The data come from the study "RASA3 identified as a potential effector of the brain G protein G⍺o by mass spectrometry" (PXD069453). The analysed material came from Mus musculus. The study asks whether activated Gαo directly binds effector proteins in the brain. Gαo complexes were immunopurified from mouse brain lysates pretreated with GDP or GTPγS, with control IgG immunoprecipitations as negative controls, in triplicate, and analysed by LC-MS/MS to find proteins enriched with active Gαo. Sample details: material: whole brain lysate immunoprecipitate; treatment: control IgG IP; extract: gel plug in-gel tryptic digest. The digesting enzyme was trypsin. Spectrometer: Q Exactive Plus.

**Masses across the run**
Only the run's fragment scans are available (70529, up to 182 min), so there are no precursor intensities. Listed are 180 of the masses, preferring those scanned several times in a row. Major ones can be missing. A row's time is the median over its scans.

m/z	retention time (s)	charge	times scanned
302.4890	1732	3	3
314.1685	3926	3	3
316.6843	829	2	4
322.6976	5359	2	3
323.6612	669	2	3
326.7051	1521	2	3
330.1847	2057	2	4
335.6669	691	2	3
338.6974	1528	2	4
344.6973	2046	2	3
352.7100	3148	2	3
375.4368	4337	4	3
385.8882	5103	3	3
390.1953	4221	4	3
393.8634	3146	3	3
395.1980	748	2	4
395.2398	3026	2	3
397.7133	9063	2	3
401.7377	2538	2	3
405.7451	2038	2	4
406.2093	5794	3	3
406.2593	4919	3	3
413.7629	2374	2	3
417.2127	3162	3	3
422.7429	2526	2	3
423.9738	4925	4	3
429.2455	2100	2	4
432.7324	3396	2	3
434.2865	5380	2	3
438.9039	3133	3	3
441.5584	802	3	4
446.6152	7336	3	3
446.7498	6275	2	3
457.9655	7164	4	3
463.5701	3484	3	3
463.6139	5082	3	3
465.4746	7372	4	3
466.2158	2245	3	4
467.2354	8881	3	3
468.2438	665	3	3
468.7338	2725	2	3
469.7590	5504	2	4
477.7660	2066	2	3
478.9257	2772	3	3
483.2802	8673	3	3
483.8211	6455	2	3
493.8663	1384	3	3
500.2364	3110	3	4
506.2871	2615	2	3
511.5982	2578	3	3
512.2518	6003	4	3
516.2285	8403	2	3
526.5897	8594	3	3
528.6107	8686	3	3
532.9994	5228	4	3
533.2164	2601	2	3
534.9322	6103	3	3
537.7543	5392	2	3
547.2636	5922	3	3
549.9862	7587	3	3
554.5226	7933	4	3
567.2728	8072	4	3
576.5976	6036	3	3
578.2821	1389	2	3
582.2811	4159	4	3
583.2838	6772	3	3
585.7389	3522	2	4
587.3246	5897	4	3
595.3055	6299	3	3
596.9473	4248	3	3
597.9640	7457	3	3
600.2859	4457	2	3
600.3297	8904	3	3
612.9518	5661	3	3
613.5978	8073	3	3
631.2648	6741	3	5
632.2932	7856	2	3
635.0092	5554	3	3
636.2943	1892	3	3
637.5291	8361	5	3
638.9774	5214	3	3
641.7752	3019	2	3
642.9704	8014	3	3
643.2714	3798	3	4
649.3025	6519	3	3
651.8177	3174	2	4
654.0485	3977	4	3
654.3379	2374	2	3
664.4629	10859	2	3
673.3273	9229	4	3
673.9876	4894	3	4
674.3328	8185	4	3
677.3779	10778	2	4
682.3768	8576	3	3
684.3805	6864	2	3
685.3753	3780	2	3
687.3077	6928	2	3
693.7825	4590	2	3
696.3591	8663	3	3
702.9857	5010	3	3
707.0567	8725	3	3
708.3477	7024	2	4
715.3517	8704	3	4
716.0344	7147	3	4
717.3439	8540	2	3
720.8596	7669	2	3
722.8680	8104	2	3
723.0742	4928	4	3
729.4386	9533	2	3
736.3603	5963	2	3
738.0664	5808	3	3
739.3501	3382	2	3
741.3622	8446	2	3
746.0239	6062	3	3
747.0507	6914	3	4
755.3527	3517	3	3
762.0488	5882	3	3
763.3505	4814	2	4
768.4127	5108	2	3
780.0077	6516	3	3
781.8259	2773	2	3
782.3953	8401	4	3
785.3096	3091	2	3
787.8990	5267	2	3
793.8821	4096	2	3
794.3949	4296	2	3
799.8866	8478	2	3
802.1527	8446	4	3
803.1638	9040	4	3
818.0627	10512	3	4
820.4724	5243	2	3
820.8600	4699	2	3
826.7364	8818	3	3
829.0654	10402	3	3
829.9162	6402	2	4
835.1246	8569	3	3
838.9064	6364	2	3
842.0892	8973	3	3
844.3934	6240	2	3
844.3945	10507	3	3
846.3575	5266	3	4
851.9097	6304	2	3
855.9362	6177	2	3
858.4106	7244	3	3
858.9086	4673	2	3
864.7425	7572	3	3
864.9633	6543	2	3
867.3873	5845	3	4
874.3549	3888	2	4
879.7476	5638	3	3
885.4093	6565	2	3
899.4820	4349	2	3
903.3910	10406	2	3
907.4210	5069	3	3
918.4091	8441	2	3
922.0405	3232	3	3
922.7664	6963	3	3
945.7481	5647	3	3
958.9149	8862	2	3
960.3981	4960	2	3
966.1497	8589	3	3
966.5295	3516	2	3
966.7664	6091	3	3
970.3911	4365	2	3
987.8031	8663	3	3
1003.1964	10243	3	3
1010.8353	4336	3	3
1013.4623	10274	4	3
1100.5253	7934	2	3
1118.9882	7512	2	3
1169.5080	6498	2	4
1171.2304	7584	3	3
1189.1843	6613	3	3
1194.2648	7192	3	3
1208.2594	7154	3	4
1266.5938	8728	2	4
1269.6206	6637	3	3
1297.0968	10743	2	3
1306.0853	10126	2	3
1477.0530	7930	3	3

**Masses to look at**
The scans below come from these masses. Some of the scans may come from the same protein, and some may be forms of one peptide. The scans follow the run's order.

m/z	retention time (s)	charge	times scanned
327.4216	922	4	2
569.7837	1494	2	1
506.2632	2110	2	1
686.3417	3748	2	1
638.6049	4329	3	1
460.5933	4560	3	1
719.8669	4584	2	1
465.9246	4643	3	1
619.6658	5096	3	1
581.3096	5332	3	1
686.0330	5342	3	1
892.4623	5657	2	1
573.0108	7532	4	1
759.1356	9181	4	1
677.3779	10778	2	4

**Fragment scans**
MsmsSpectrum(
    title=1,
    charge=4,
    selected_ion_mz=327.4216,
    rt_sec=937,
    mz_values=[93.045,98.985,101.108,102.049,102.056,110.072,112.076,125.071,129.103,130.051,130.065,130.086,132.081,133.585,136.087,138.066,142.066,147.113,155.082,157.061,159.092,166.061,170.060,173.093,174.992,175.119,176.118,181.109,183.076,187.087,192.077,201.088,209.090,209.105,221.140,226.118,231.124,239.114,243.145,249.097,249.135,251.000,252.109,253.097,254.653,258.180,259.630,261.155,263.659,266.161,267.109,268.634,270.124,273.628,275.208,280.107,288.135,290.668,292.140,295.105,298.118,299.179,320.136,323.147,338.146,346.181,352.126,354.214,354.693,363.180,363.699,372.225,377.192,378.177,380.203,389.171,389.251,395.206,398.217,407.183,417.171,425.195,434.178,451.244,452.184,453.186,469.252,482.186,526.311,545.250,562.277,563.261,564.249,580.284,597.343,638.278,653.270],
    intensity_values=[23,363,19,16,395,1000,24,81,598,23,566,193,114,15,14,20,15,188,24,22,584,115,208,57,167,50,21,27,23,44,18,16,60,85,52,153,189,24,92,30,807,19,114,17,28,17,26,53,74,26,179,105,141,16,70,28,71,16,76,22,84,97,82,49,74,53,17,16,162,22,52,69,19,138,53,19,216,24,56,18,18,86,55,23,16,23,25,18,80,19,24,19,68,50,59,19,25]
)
Matches:
  KHEWEAHNKK | 0.99
Source protein: Spectrin beta chain, non-erythrocytic 1 (Sptbn1, Q62261)
Fragment matches: imm H at 110.072, b2-NH3 at 249.135, y1-H2O at 129.103, imm W at 159.092, imm E at 102.056, y3 at 389.251, y1-NH3 at 130.086, y1 at 147.113, internal HE at 267.109, y6-H2O++ at 354.693, b3-NH3 at 378.177, internal HN at 252.109, y5++ at 299.179, internal NK at 243.145, internal AH at 209.105, internal EAH-H2O at 320.136, b2-NH3++ at 125.071, y4 at 526.311, internal EAH at 338.146, y4++ at 263.659, y2 at 275.208, y3-NH3 at 372.225, y5 at 597.343, internal EA-CO at 173.093, internal HNK at 380.203, y6++ at 363.699, internal AHN at 323.147, internal HE-H2O at 249.097, internal AH-CO at 181.109, b2 at 266.161, internal HE-CO at 239.114, b3 at 395.206, internal EA-H2O at 183.076, internal HEW at 453.186, internal AHNK at 451.244, a1 at 101.108, b3-H2O at 377.192, y2-NH3 at 258.180, internal EA at 201.088, y5-NH3++ at 290.668, b2++ at 133.585

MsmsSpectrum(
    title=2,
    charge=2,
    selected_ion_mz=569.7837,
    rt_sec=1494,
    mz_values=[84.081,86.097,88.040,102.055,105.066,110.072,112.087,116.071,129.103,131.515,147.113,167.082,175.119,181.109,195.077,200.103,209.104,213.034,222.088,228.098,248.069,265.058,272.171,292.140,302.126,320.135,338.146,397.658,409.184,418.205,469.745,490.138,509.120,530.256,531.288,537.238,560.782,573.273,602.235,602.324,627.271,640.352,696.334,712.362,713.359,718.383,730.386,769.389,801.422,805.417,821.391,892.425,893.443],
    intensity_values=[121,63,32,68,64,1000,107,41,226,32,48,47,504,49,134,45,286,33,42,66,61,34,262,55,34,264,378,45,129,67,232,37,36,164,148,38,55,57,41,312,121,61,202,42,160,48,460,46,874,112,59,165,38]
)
Matches:
  EAHAQALQDR | 0.99
Source protein: Rootletin (Crocc, Q8CJ40)
Fragment matches: imm H at 110.072, y7 at 801.422, y1 at 175.119, y6 at 730.386, b3 at 338.146, y5 at 602.324, internal AH at 209.104, b3-H2O at 320.135, y8++ at 469.745, y6-NH3 at 713.359, y4 at 531.288, b4 at 409.184, imm R-NH3 at 112.087, a1 at 102.055, y3 at 418.205, imm L/I at 86.097, parent-H2O++ at 560.782, internal AH-CO at 181.109, internal AQ at 200.103, b5 at 537.238, imm D at 88.040

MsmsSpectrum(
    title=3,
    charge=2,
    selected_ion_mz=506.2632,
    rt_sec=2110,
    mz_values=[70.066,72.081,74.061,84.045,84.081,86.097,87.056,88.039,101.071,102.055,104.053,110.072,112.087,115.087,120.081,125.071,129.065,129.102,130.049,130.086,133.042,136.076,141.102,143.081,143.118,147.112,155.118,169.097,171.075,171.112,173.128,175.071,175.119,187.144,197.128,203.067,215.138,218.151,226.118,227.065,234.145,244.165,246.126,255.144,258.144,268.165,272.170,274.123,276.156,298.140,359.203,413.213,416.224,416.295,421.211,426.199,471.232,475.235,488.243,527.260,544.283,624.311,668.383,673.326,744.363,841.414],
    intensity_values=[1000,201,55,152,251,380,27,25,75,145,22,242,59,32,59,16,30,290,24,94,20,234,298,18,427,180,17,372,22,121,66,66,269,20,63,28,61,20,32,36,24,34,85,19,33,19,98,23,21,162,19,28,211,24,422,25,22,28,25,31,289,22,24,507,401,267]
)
Matches:
  GLPAEQGSPR | 0.99
Source protein: Spectrin beta chain, non-erythrocytic 1 (Sptbn1, Q62261)
Fragment matches: imm P at 70.066, y6 at 673.326, a2 at 143.118, y8++ at 421.211, y7 at 744.363, imm L/I at 86.097, internal PA at 169.097, internal PA-CO at 141.102, y5 at 544.283, y1 at 175.119, y8 at 841.414, y4 at 416.224, internal PAE at 298.140, imm E-H2O at 84.045, imm E at 102.055, b2 at 171.112, y2 at 272.170, imm Q at 101.071, imm R-NH3 at 112.087, y5-NH3 at 527.260, internal PAEQ at 426.199, b3 at 268.165, y3 at 359.203, y2-NH3 at 255.144

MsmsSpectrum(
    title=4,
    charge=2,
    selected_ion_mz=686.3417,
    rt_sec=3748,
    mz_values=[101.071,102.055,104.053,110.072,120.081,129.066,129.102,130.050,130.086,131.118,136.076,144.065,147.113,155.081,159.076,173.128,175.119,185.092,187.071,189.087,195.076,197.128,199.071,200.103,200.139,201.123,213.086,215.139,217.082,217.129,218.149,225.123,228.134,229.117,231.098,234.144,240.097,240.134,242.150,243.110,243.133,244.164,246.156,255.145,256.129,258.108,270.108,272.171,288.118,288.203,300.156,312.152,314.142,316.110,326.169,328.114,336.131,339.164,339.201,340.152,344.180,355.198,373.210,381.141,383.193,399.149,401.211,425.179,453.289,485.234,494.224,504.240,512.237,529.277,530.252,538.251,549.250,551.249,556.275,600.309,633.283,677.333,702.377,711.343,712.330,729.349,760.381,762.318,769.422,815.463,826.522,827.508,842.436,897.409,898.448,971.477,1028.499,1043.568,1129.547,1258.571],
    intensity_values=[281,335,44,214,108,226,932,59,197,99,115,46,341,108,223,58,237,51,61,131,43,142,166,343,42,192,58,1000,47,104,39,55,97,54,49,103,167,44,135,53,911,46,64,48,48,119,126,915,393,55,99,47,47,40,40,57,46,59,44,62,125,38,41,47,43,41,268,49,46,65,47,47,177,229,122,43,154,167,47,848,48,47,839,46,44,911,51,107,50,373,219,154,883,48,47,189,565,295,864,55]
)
Matches:
  LETGELEAQEPR | 0.99
Source protein: Rootletin (Crocc, Q8CJ40)
Fragment matches: a2 at 215.139, y2 at 272.171, b2 at 243.133, y6 at 729.349, y7 at 842.436, y10 at 1129.547, y5 at 600.309, y9 at 1028.499, internal ETG at 288.118, internal AQ at 200.103, imm E at 102.055, imm Q at 101.071, b4 at 401.211, y1 at 175.119, y4 at 529.277, internal TG at 159.076, b9 at 971.477, b5-H2O at 512.237, internal QE-H2O at 240.097, internal ETG-H2O at 270.108, b3 at 344.180, b5 at 530.252, internal QE at 258.108, internal GEL at 300.156, internal GE at 187.071, internal ET-H2O at 213.086, y11 at 1258.571, b2-H2O at 225.123, internal ET at 231.098, y2-NH3 at 255.145, y10-H2O++ at 556.275, parent-H2O++ at 677.333, y6-H2O at 711.343, y6-NH3 at 712.330, b4-H2O at 383.193, a4 at 373.210, b3-H2O at 326.169

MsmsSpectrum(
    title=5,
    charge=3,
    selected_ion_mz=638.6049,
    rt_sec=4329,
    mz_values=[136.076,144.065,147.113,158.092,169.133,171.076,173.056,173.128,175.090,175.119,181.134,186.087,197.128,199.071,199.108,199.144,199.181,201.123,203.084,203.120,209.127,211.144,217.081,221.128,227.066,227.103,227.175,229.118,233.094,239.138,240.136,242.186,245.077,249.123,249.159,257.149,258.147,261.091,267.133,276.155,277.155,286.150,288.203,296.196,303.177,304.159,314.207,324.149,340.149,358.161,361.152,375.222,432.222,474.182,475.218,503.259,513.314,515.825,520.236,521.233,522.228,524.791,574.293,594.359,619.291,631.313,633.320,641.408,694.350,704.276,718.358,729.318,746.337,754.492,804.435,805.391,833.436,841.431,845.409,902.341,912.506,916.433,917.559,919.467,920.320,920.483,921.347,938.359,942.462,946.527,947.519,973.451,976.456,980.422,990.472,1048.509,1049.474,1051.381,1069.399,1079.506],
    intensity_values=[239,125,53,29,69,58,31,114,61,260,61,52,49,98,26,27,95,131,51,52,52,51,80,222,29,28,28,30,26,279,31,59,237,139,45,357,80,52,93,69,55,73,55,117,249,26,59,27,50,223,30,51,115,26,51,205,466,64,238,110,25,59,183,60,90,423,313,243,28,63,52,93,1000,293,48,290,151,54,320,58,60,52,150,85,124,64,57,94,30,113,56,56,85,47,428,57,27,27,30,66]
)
Matches:
  MAGTMETSEMVN(+0.98)GAAEQR | 0.99
Source protein: Spectrin beta chain, non-erythrocytic 1 (Sptbn1, Q62261)
Fragment matches: y7 at 746.337, y6 at 631.313, y8 at 845.409, y1 at 175.119, y2 at 303.177, y4 at 503.259, y5 at 574.293, y3 at 432.222, b9 at 938.359, y7-NH3 at 729.318, y9 at 976.456, y2-NH3 at 286.150, b7-H2O at 704.276, a2 at 175.090, b2 at 203.084, b4 at 361.152, b10 at 1069.399, y1-NH3 at 158.092, b10-H2O at 1051.381, b5-H2O at 474.182

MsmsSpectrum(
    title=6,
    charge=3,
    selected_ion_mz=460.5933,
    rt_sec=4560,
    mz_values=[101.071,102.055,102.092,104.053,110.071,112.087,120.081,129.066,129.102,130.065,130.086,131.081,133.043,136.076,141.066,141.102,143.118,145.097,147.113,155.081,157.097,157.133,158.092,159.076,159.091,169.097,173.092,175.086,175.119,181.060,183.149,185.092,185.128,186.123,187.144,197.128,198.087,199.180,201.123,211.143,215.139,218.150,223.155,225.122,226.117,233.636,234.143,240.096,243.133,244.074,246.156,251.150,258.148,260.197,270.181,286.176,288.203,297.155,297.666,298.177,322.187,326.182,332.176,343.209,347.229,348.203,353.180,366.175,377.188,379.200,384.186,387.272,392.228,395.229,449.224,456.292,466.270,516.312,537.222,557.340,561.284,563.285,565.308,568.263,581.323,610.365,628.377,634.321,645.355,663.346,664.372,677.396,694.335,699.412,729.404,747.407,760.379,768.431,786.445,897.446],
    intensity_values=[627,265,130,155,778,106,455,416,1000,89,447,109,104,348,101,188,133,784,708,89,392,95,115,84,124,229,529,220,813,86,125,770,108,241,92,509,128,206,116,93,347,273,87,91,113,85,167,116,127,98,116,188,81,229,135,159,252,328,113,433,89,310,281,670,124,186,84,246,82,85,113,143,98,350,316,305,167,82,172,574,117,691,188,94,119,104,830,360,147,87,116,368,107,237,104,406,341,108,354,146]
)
Matches:
  (+26.02)-SALPAQSAATLPAR | 0.80
  anything else | 0.20
Source protein: Spectrin beta chain, non-erythrocytic 1 (Sptbn1, Q62261), if the peptide is right
Fragment matches: y6 at 628.377, y1 at 175.119, b2 at 185.092, y3 at 343.209, imm Q at 101.071, y5 at 557.340, b3 at 298.177, a2 at 157.097, y8 at 786.445, b4 at 395.229, internal PAQ at 297.155, y3-NH3 at 326.182, y4 at 456.292, y7 at 699.412, b5 at 466.270, internal ATL at 286.176, a3 at 270.181, y2 at 246.156, y1-NH3 at 158.092, internal PAQS at 384.186, y8-H2O at 768.431, imm R-NH3 at 112.087, y6-H2O at 610.365, b7-H2O at 663.346

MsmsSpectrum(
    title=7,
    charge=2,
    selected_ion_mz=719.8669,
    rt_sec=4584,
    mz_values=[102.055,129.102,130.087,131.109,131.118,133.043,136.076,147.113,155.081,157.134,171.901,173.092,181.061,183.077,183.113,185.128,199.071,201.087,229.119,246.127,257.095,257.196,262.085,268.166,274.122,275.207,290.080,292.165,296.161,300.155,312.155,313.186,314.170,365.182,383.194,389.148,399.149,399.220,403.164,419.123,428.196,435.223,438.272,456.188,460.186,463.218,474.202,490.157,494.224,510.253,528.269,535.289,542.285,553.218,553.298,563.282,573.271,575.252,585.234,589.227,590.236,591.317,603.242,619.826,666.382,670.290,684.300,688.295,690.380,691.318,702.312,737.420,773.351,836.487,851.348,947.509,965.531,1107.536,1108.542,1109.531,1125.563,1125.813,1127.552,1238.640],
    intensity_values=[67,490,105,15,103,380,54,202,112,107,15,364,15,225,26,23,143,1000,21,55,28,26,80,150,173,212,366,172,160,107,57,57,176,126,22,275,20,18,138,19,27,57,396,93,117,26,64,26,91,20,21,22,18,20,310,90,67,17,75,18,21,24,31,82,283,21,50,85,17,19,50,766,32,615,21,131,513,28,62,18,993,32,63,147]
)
Matches:
  EAIC(+57.02)EVALDYKK | 0.99
Source protein: Spectrin beta chain, non-erythrocytic 1 (Sptbn1, Q62261)
Fragment matches: b2 at 201.087, y9 at 1125.563, y6 at 737.420, y7 at 836.487, y8 at 965.531, y1-H2O at 129.102, y3 at 438.272, imm C(cam) at 133.043, internal C(+57.02)E at 290.080, a2 at 173.092, y4 at 553.298, y5 at 666.382, internal C(+57.02)EV at 389.148, b2-H2O at 183.077, y2 at 275.207, y1 at 147.113, b3 at 314.170, internal IC(+57.02) at 274.122, internal YK at 292.165, b3-H2O at 296.161, y10 at 1238.640, internal IC(+57.02)E at 403.164, internal C(+57.02)EVA at 460.186, internal AI-CO at 157.134, internal EVA at 300.155, y1-NH3 at 130.087, b4-H2O at 456.188, y9++ at 563.282, y10++ at 619.826, internal C(+57.02)E-CO at 262.085, b5-H2O at 585.234, a1 at 102.055, b4 at 474.202, y9-NH3 at 1108.542, internal IC(+57.02)-CO at 246.127, imm Y at 136.076, b6-H2O at 684.300, b6 at 702.312, b7 at 773.351, b5 at 603.242, internal ALDY at 463.218, y2-H2O at 257.196, internal AI at 185.128, y4-H2O at 535.289, internal EV at 229.119, a5 at 575.252

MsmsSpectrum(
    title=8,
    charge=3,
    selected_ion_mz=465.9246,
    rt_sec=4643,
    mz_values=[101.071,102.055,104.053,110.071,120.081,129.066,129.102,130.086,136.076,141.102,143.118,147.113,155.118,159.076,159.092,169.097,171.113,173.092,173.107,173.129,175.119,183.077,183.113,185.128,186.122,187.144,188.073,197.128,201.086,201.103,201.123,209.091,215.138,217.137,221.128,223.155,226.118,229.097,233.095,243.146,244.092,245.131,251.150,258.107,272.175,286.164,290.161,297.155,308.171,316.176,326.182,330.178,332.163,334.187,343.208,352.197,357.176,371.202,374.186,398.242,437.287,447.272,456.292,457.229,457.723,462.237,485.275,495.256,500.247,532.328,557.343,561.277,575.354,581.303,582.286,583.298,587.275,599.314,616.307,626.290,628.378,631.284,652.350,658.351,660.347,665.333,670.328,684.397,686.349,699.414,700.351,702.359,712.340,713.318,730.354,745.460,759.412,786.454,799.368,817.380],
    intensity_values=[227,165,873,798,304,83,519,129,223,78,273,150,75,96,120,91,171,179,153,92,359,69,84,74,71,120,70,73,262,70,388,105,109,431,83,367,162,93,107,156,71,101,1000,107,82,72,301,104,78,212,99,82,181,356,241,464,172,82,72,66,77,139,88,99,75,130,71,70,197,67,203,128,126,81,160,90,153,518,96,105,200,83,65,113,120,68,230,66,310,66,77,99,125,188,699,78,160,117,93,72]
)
Matches:
  (+42.01)-SALPAQSAATLPAR | 0.40
  anything else | 0.60
Source protein: Spectrin beta chain, non-erythrocytic 1 (Sptbn1, Q62261), if the peptide is right
Fragment matches: y1 at 175.119, b2 at 201.086, y3 at 343.208, imm Q at 101.071, y5 at 557.343, y6 at 628.378, a2 at 173.092, a1 at 102.055, y8 at 786.454, y3-NH3 at 326.182, y4 at 456.292, b2-H2O at 183.077, y7 at 699.414

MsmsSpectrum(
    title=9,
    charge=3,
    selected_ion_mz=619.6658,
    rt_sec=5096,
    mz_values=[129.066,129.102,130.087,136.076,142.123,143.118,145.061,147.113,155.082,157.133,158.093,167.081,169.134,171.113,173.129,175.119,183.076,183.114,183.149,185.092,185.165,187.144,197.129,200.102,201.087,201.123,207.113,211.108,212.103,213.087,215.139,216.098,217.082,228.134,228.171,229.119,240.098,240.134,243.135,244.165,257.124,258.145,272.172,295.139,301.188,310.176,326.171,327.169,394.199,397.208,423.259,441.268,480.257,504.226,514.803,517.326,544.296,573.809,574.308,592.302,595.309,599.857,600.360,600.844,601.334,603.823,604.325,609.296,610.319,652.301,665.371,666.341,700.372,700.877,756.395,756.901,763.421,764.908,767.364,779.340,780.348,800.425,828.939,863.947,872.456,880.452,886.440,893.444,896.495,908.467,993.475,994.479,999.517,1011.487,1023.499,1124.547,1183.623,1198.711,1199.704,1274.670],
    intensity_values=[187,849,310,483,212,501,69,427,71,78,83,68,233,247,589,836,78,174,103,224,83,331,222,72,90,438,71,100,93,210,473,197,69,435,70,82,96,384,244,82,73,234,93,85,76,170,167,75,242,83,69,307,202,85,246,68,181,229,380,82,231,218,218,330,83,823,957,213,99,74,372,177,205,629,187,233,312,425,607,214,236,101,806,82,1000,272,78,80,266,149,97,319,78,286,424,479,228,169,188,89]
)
Matches:
  LSGAQAELALQEESVRR | 0.99
Source protein: Rootletin (Crocc, Q8CJ40)
Fragment matches: y16++ at 872.456, y1 at 175.119, y15++ at 828.939, y12++ at 700.877, a2 at 173.129, b2 at 201.123, y13++ at 764.908, b3-H2O at 240.134, y10++ at 600.844, b3 at 258.145, y13-NH3++ M+1 at 756.901, internal SGA at 216.098, y13-NH3++ at 756.395, y9++ at 544.296, b2-H2O at 183.114, y14++ at 800.425, y1-NH3 at 158.093, y16-NH3++ at 863.947, y8-NH3 at 999.517, y7-NH3 at 886.440, internal GAQ at 257.124, y4 at 517.326

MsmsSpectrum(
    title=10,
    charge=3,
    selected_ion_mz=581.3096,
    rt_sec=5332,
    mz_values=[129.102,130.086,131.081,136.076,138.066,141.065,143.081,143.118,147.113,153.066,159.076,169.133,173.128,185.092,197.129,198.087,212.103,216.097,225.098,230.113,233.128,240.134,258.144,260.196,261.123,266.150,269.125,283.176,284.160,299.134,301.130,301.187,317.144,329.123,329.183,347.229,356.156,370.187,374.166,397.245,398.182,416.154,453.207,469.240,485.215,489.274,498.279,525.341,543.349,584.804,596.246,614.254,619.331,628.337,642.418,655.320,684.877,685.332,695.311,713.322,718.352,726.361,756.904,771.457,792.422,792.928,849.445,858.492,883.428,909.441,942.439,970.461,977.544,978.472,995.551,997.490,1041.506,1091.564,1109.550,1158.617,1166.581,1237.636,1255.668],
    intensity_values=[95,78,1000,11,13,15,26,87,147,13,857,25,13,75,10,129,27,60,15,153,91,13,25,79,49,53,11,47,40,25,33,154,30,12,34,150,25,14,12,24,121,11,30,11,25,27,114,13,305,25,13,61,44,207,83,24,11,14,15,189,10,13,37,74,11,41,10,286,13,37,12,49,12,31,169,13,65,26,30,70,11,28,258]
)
Matches:
  SAASGIPYHSEVPVSLK | 0.99
Source protein: Spectrin beta chain, non-erythrocytic 1 (Sptbn1, Q62261)
Fragment matches: a2 at 131.081, b2 at 159.076, y5 at 543.349, y8 at 858.492, y11 at 1255.668, y11++ at 628.337, internal PYHSEV at 713.322, y9 at 995.551, b3 at 230.113, y3 at 347.229, y1 at 147.113, internal ASG-H2O at 198.087, internal PYH at 398.182, y9++ at 498.279, y1-H2O at 129.102, internal PY-CO at 233.128, y6 at 642.418, y2 at 260.196, y1-NH3 at 130.086, y7 at 771.457, y10 at 1158.617, internal PYHSE at 614.254, internal ASG at 216.097, internal PVS-H2O at 266.150, internal PY at 261.123, y11-H2O++ at 619.331, internal PVS at 284.160, y14++ at 756.904, internal ASGI at 329.183, internal YH at 301.130, b4 at 317.144, internal HSEV at 453.207, y9-H2O++ at 489.274, b3-H2O at 212.103, internal AA at 143.081, internal PYHS at 485.215, b5-H2O at 356.156, internal SGI at 258.144, internal VP-CO at 169.133, b4-H2O at 299.134, internal PVSL at 397.245, b2-H2O at 141.065, internal HS at 225.098, y5-H2O at 525.341, internal SGI-H2O at 240.134, y9-H2O at 977.544, b5 at 374.166, y12++ at 684.877, b6-H2O at 469.240, y15++ at 792.422, imm Y at 136.076, internal VP at 197.129

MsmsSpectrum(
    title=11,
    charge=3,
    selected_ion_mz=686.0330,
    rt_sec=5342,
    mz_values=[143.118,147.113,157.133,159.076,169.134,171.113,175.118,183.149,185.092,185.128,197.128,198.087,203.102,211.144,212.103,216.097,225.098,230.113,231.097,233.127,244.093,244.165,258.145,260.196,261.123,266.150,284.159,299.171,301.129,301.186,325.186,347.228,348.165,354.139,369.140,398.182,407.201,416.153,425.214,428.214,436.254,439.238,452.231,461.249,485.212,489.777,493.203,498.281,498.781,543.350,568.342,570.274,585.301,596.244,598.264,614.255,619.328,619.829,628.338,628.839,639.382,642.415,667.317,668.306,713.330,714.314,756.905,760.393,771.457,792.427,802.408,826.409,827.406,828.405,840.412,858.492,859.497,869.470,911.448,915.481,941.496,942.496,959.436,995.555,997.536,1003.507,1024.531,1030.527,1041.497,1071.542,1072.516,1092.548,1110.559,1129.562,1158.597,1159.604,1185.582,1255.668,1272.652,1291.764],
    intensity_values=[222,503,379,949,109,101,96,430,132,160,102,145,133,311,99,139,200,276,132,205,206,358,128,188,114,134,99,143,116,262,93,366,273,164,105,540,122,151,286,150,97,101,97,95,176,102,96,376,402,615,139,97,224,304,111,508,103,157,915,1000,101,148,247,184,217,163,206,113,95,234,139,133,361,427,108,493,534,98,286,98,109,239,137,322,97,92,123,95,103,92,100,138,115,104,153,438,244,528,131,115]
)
Relative to scan 10, the neutral mass is about 314.17 Da heavier. Recurring here: scan 10's y8, y9, y9++, y10, y11, y11++, y14++ and y15++.
Matches:
  DAKSAASGIPYHSEVPVSLK | 0.90
Source protein: Spectrin beta chain, non-erythrocytic 1 (Sptbn1, Q62261)
Fragment matches: y11++ M+1 at 628.839, a2 at 159.076, y11++ at 628.338, y5 at 543.350, internal PYH at 398.182, y8 M+1 at 859.497, y11 at 1255.668, internal PYHSE at 614.255, y1 at 147.113, y8 at 858.492, y9++ M+1 at 498.781, y9++ at 498.281, y3 at 347.228, y9 at 995.555, internal SAA at 230.113, y15++ at 792.427, y14++ at 756.905, y2 at 260.196, internal PYHS at 485.212, internal HSE at 354.139, y11-NH3++ at 619.829, y10 at 1158.597, y6 at 642.415, internal ASG-H2O at 198.087, internal ASG at 216.097, internal PVS-H2O at 266.150, internal SGI at 258.145, y11-H2O++ at 619.328, internal SAA-H2O at 212.103, internal PVS at 284.159, y7 at 771.457

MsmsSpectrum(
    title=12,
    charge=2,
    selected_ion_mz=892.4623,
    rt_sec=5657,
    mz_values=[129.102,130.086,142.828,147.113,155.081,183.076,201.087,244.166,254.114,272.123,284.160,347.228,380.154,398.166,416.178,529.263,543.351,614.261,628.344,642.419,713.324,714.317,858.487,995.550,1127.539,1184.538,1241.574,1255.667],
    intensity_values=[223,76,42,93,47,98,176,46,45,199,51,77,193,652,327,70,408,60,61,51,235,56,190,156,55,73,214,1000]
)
Against scan 10, this peptide measures about 42.00 Da heavier. Shared peaks include that scan's y1, y3, y5, y6, y8, y9, y11 and y11++. Moved by the same mass: that scan's b3 to 272.123, b5 to 416.178.
Matches:
  (+42.01)-SAASGIPYHSEVPVSLK | 0.85
  anything else | 0.15
Source protein: Spectrin beta chain, non-erythrocytic 1 (Sptbn1, Q62261)
Fragment matches: y11 at 1255.667, b5-H2O at 398.166, y5 at 543.351, b5 at 416.178, internal PYHSEV at 713.324, y1-H2O at 129.102, b12 at 1241.574, b3 at 272.123, y8 at 858.487, b2 at 201.087, y9 at 995.550, b2-H2O at 183.076, y1 at 147.113, y3 at 347.228, y1-NH3 at 130.086, b6 at 529.263, y11++ at 628.344, y6 at 642.419, internal PVS at 284.160, b3-H2O at 254.114

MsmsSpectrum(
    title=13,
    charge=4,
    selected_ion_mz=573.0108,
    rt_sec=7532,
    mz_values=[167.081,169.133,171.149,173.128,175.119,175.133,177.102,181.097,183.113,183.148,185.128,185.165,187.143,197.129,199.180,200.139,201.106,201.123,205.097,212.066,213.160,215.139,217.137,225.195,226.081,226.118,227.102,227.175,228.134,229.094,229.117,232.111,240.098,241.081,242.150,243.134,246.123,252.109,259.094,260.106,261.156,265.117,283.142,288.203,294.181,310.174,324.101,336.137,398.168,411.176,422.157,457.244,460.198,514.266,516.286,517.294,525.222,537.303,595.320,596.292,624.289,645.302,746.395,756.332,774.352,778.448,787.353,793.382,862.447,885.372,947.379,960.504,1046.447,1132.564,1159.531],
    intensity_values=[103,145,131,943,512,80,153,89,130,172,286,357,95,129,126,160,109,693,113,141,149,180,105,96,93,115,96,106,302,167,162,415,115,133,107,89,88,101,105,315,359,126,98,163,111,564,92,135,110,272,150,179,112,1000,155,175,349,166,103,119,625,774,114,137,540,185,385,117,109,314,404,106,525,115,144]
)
Matches:
  SWHNVYC(+57.02)VINNQEMGFYK | 0.99
Source protein: Spectrin beta chain, non-erythrocytic 1 (Sptbn1, Q62261)
Fragment matches: y4 at 514.266, y5 at 645.302, b5 at 624.289, y2 at 310.174, y6 at 774.352, b8 at 1046.447, b7 at 947.379, b6 at 787.353, b4 at 525.222, y7-NH3 at 885.372, b3 at 411.176, y3 at 457.244, b9 at 1159.531, y6-H2O at 756.332, internal MGF at 336.137, a5 at 596.292, a2 at 246.123

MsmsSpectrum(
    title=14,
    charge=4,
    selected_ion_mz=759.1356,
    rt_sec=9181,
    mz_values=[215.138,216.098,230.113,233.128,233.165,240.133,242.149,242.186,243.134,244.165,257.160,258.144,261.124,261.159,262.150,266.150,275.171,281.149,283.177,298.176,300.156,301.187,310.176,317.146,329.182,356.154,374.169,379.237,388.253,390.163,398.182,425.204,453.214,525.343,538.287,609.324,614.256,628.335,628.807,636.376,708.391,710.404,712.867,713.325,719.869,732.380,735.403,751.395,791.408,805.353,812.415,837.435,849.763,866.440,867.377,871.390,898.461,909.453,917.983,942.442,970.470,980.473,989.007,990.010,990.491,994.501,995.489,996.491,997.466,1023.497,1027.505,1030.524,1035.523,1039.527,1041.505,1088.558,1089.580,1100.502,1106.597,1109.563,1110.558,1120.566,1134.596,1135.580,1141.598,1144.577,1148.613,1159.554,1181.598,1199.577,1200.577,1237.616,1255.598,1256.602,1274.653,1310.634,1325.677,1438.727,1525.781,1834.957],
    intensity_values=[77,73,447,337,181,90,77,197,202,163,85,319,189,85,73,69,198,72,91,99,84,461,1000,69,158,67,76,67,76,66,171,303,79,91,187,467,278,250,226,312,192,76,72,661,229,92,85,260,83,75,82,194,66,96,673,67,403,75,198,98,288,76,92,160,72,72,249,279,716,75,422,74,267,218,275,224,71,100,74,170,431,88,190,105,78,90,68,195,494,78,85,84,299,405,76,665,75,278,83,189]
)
Compared with scan 10, the neutral mass is about 1291.61 Da heavier. The peaks in common include that scan's b3, b4 and b5. Shifted by that mass: that scan's y1 to 1438.727 (y12 here), y5 to 1834.957 (y16 here).
Matches:
  SAASGIPYHSEVPVSLKEAIC(+57.02)EVALDYK | 0.99
Source protein: Spectrin beta chain, non-erythrocytic 1 (Sptbn1, Q62261)
Fragment matches: y2 at 310.176, y8 at 997.466, y11 at 1310.634, internal PYHSEV at 713.325, y10 at 1181.598, y5 at 609.324, b3 at 230.113, y9 at 1110.558, internal SGI at 258.144, y3 at 425.204, internal PYHSE at 614.256, y12 at 1438.727, y12++ at 719.869, y16++ at 917.983, y7 at 837.435, y6 at 708.391, y16 at 1834.957, y4 at 538.287, internal PYH at 398.182, internal KEA at 329.182, y20-NH3++ at 1135.580, b11 at 1100.502, internal PVSLK at 525.343, internal SGI-H2O at 240.133, b12 M+1 at 1200.577, internal EVA at 300.156, b12 at 1199.577, b5 at 374.169, internal ASG at 216.098, b4 at 317.146, b5-H2O at 356.154, y22+++ at 849.763

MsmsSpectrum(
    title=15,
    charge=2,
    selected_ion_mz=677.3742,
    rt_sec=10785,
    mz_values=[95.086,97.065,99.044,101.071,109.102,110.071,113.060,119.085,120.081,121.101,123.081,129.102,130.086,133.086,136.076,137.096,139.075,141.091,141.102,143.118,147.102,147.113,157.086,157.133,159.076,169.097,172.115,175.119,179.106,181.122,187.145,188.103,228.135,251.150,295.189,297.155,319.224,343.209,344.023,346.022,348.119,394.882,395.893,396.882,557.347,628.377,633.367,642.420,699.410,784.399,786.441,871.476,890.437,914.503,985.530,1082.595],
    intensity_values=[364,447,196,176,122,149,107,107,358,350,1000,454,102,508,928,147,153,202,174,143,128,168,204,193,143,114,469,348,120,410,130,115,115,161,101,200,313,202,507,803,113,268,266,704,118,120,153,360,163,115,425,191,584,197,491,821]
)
Matches:
  SALPAQSAATLPAR | 0.90
Source protein: Spectrin beta chain, non-erythrocytic 1 (Sptbn1, Q62261)
Fragment matches: y11 at 1082.595, y10 at 985.530, y8 at 786.441, y1 at 175.119, y3 at 343.209, y9 at 914.503, imm Q at 101.071, y7 at 699.410, b2 at 159.076, y6 at 628.377, y5 at 557.347

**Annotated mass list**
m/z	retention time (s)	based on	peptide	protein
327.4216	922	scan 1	KHEWEAHNKK	Sptbn1
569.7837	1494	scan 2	EAHAQALQDR	Crocc
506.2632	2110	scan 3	GLPAEQGSPR	Sptbn1
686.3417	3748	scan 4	LETGELEAQEPR	Crocc
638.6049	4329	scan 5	MAGTMETSEMVN(+0.98)GAAEQR	Sptbn1
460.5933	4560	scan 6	(+26.02)-SALPAQSAATLPAR (uncertain)	Sptbn1, if the peptide is right
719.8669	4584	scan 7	EAIC(+57.02)EVALDYKK	Sptbn1
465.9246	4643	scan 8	(+42.01)-SALPAQSAATLPAR (only a guess)	Sptbn1, if the peptide is right
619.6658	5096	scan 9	LSGAQAELALQEESVRR	Crocc
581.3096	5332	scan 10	SAASGIPYHSEVPVSLK	Sptbn1
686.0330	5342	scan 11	DAKSAASGIPYHSEVPVSLK	Sptbn1
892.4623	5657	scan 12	(+42.01)-SAASGIPYHSEVPVSLK	Sptbn1
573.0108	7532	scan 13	SWHNVYC(+57.02)VINNQEMGFYK	Sptbn1
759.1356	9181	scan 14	SAASGIPYHSEVPVSLKEAIC(+57.02)EVALDYK	Sptbn1
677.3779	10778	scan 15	SALPAQSAATLPAR	Sptbn1

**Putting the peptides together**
- Scans 1, 3, 5, 7, 10, 11, 12, 13, 14 and 15: 9 peptides of Spectrin beta chain, non-erythrocytic 1 (Sptbn1, Q62261). These scans cover residues 2130-2157, 2177-2190, 2206-2215 and 2220-2269 of its 2363 residues. Scans 6 and 8 may belong here too.
- Scans 2, 4 and 9: 3 peptides of Rootletin (Crocc, Q8CJ40). These scans cover residues 126-137, 1567-1583 and 1669-1678 of its 2009 residues.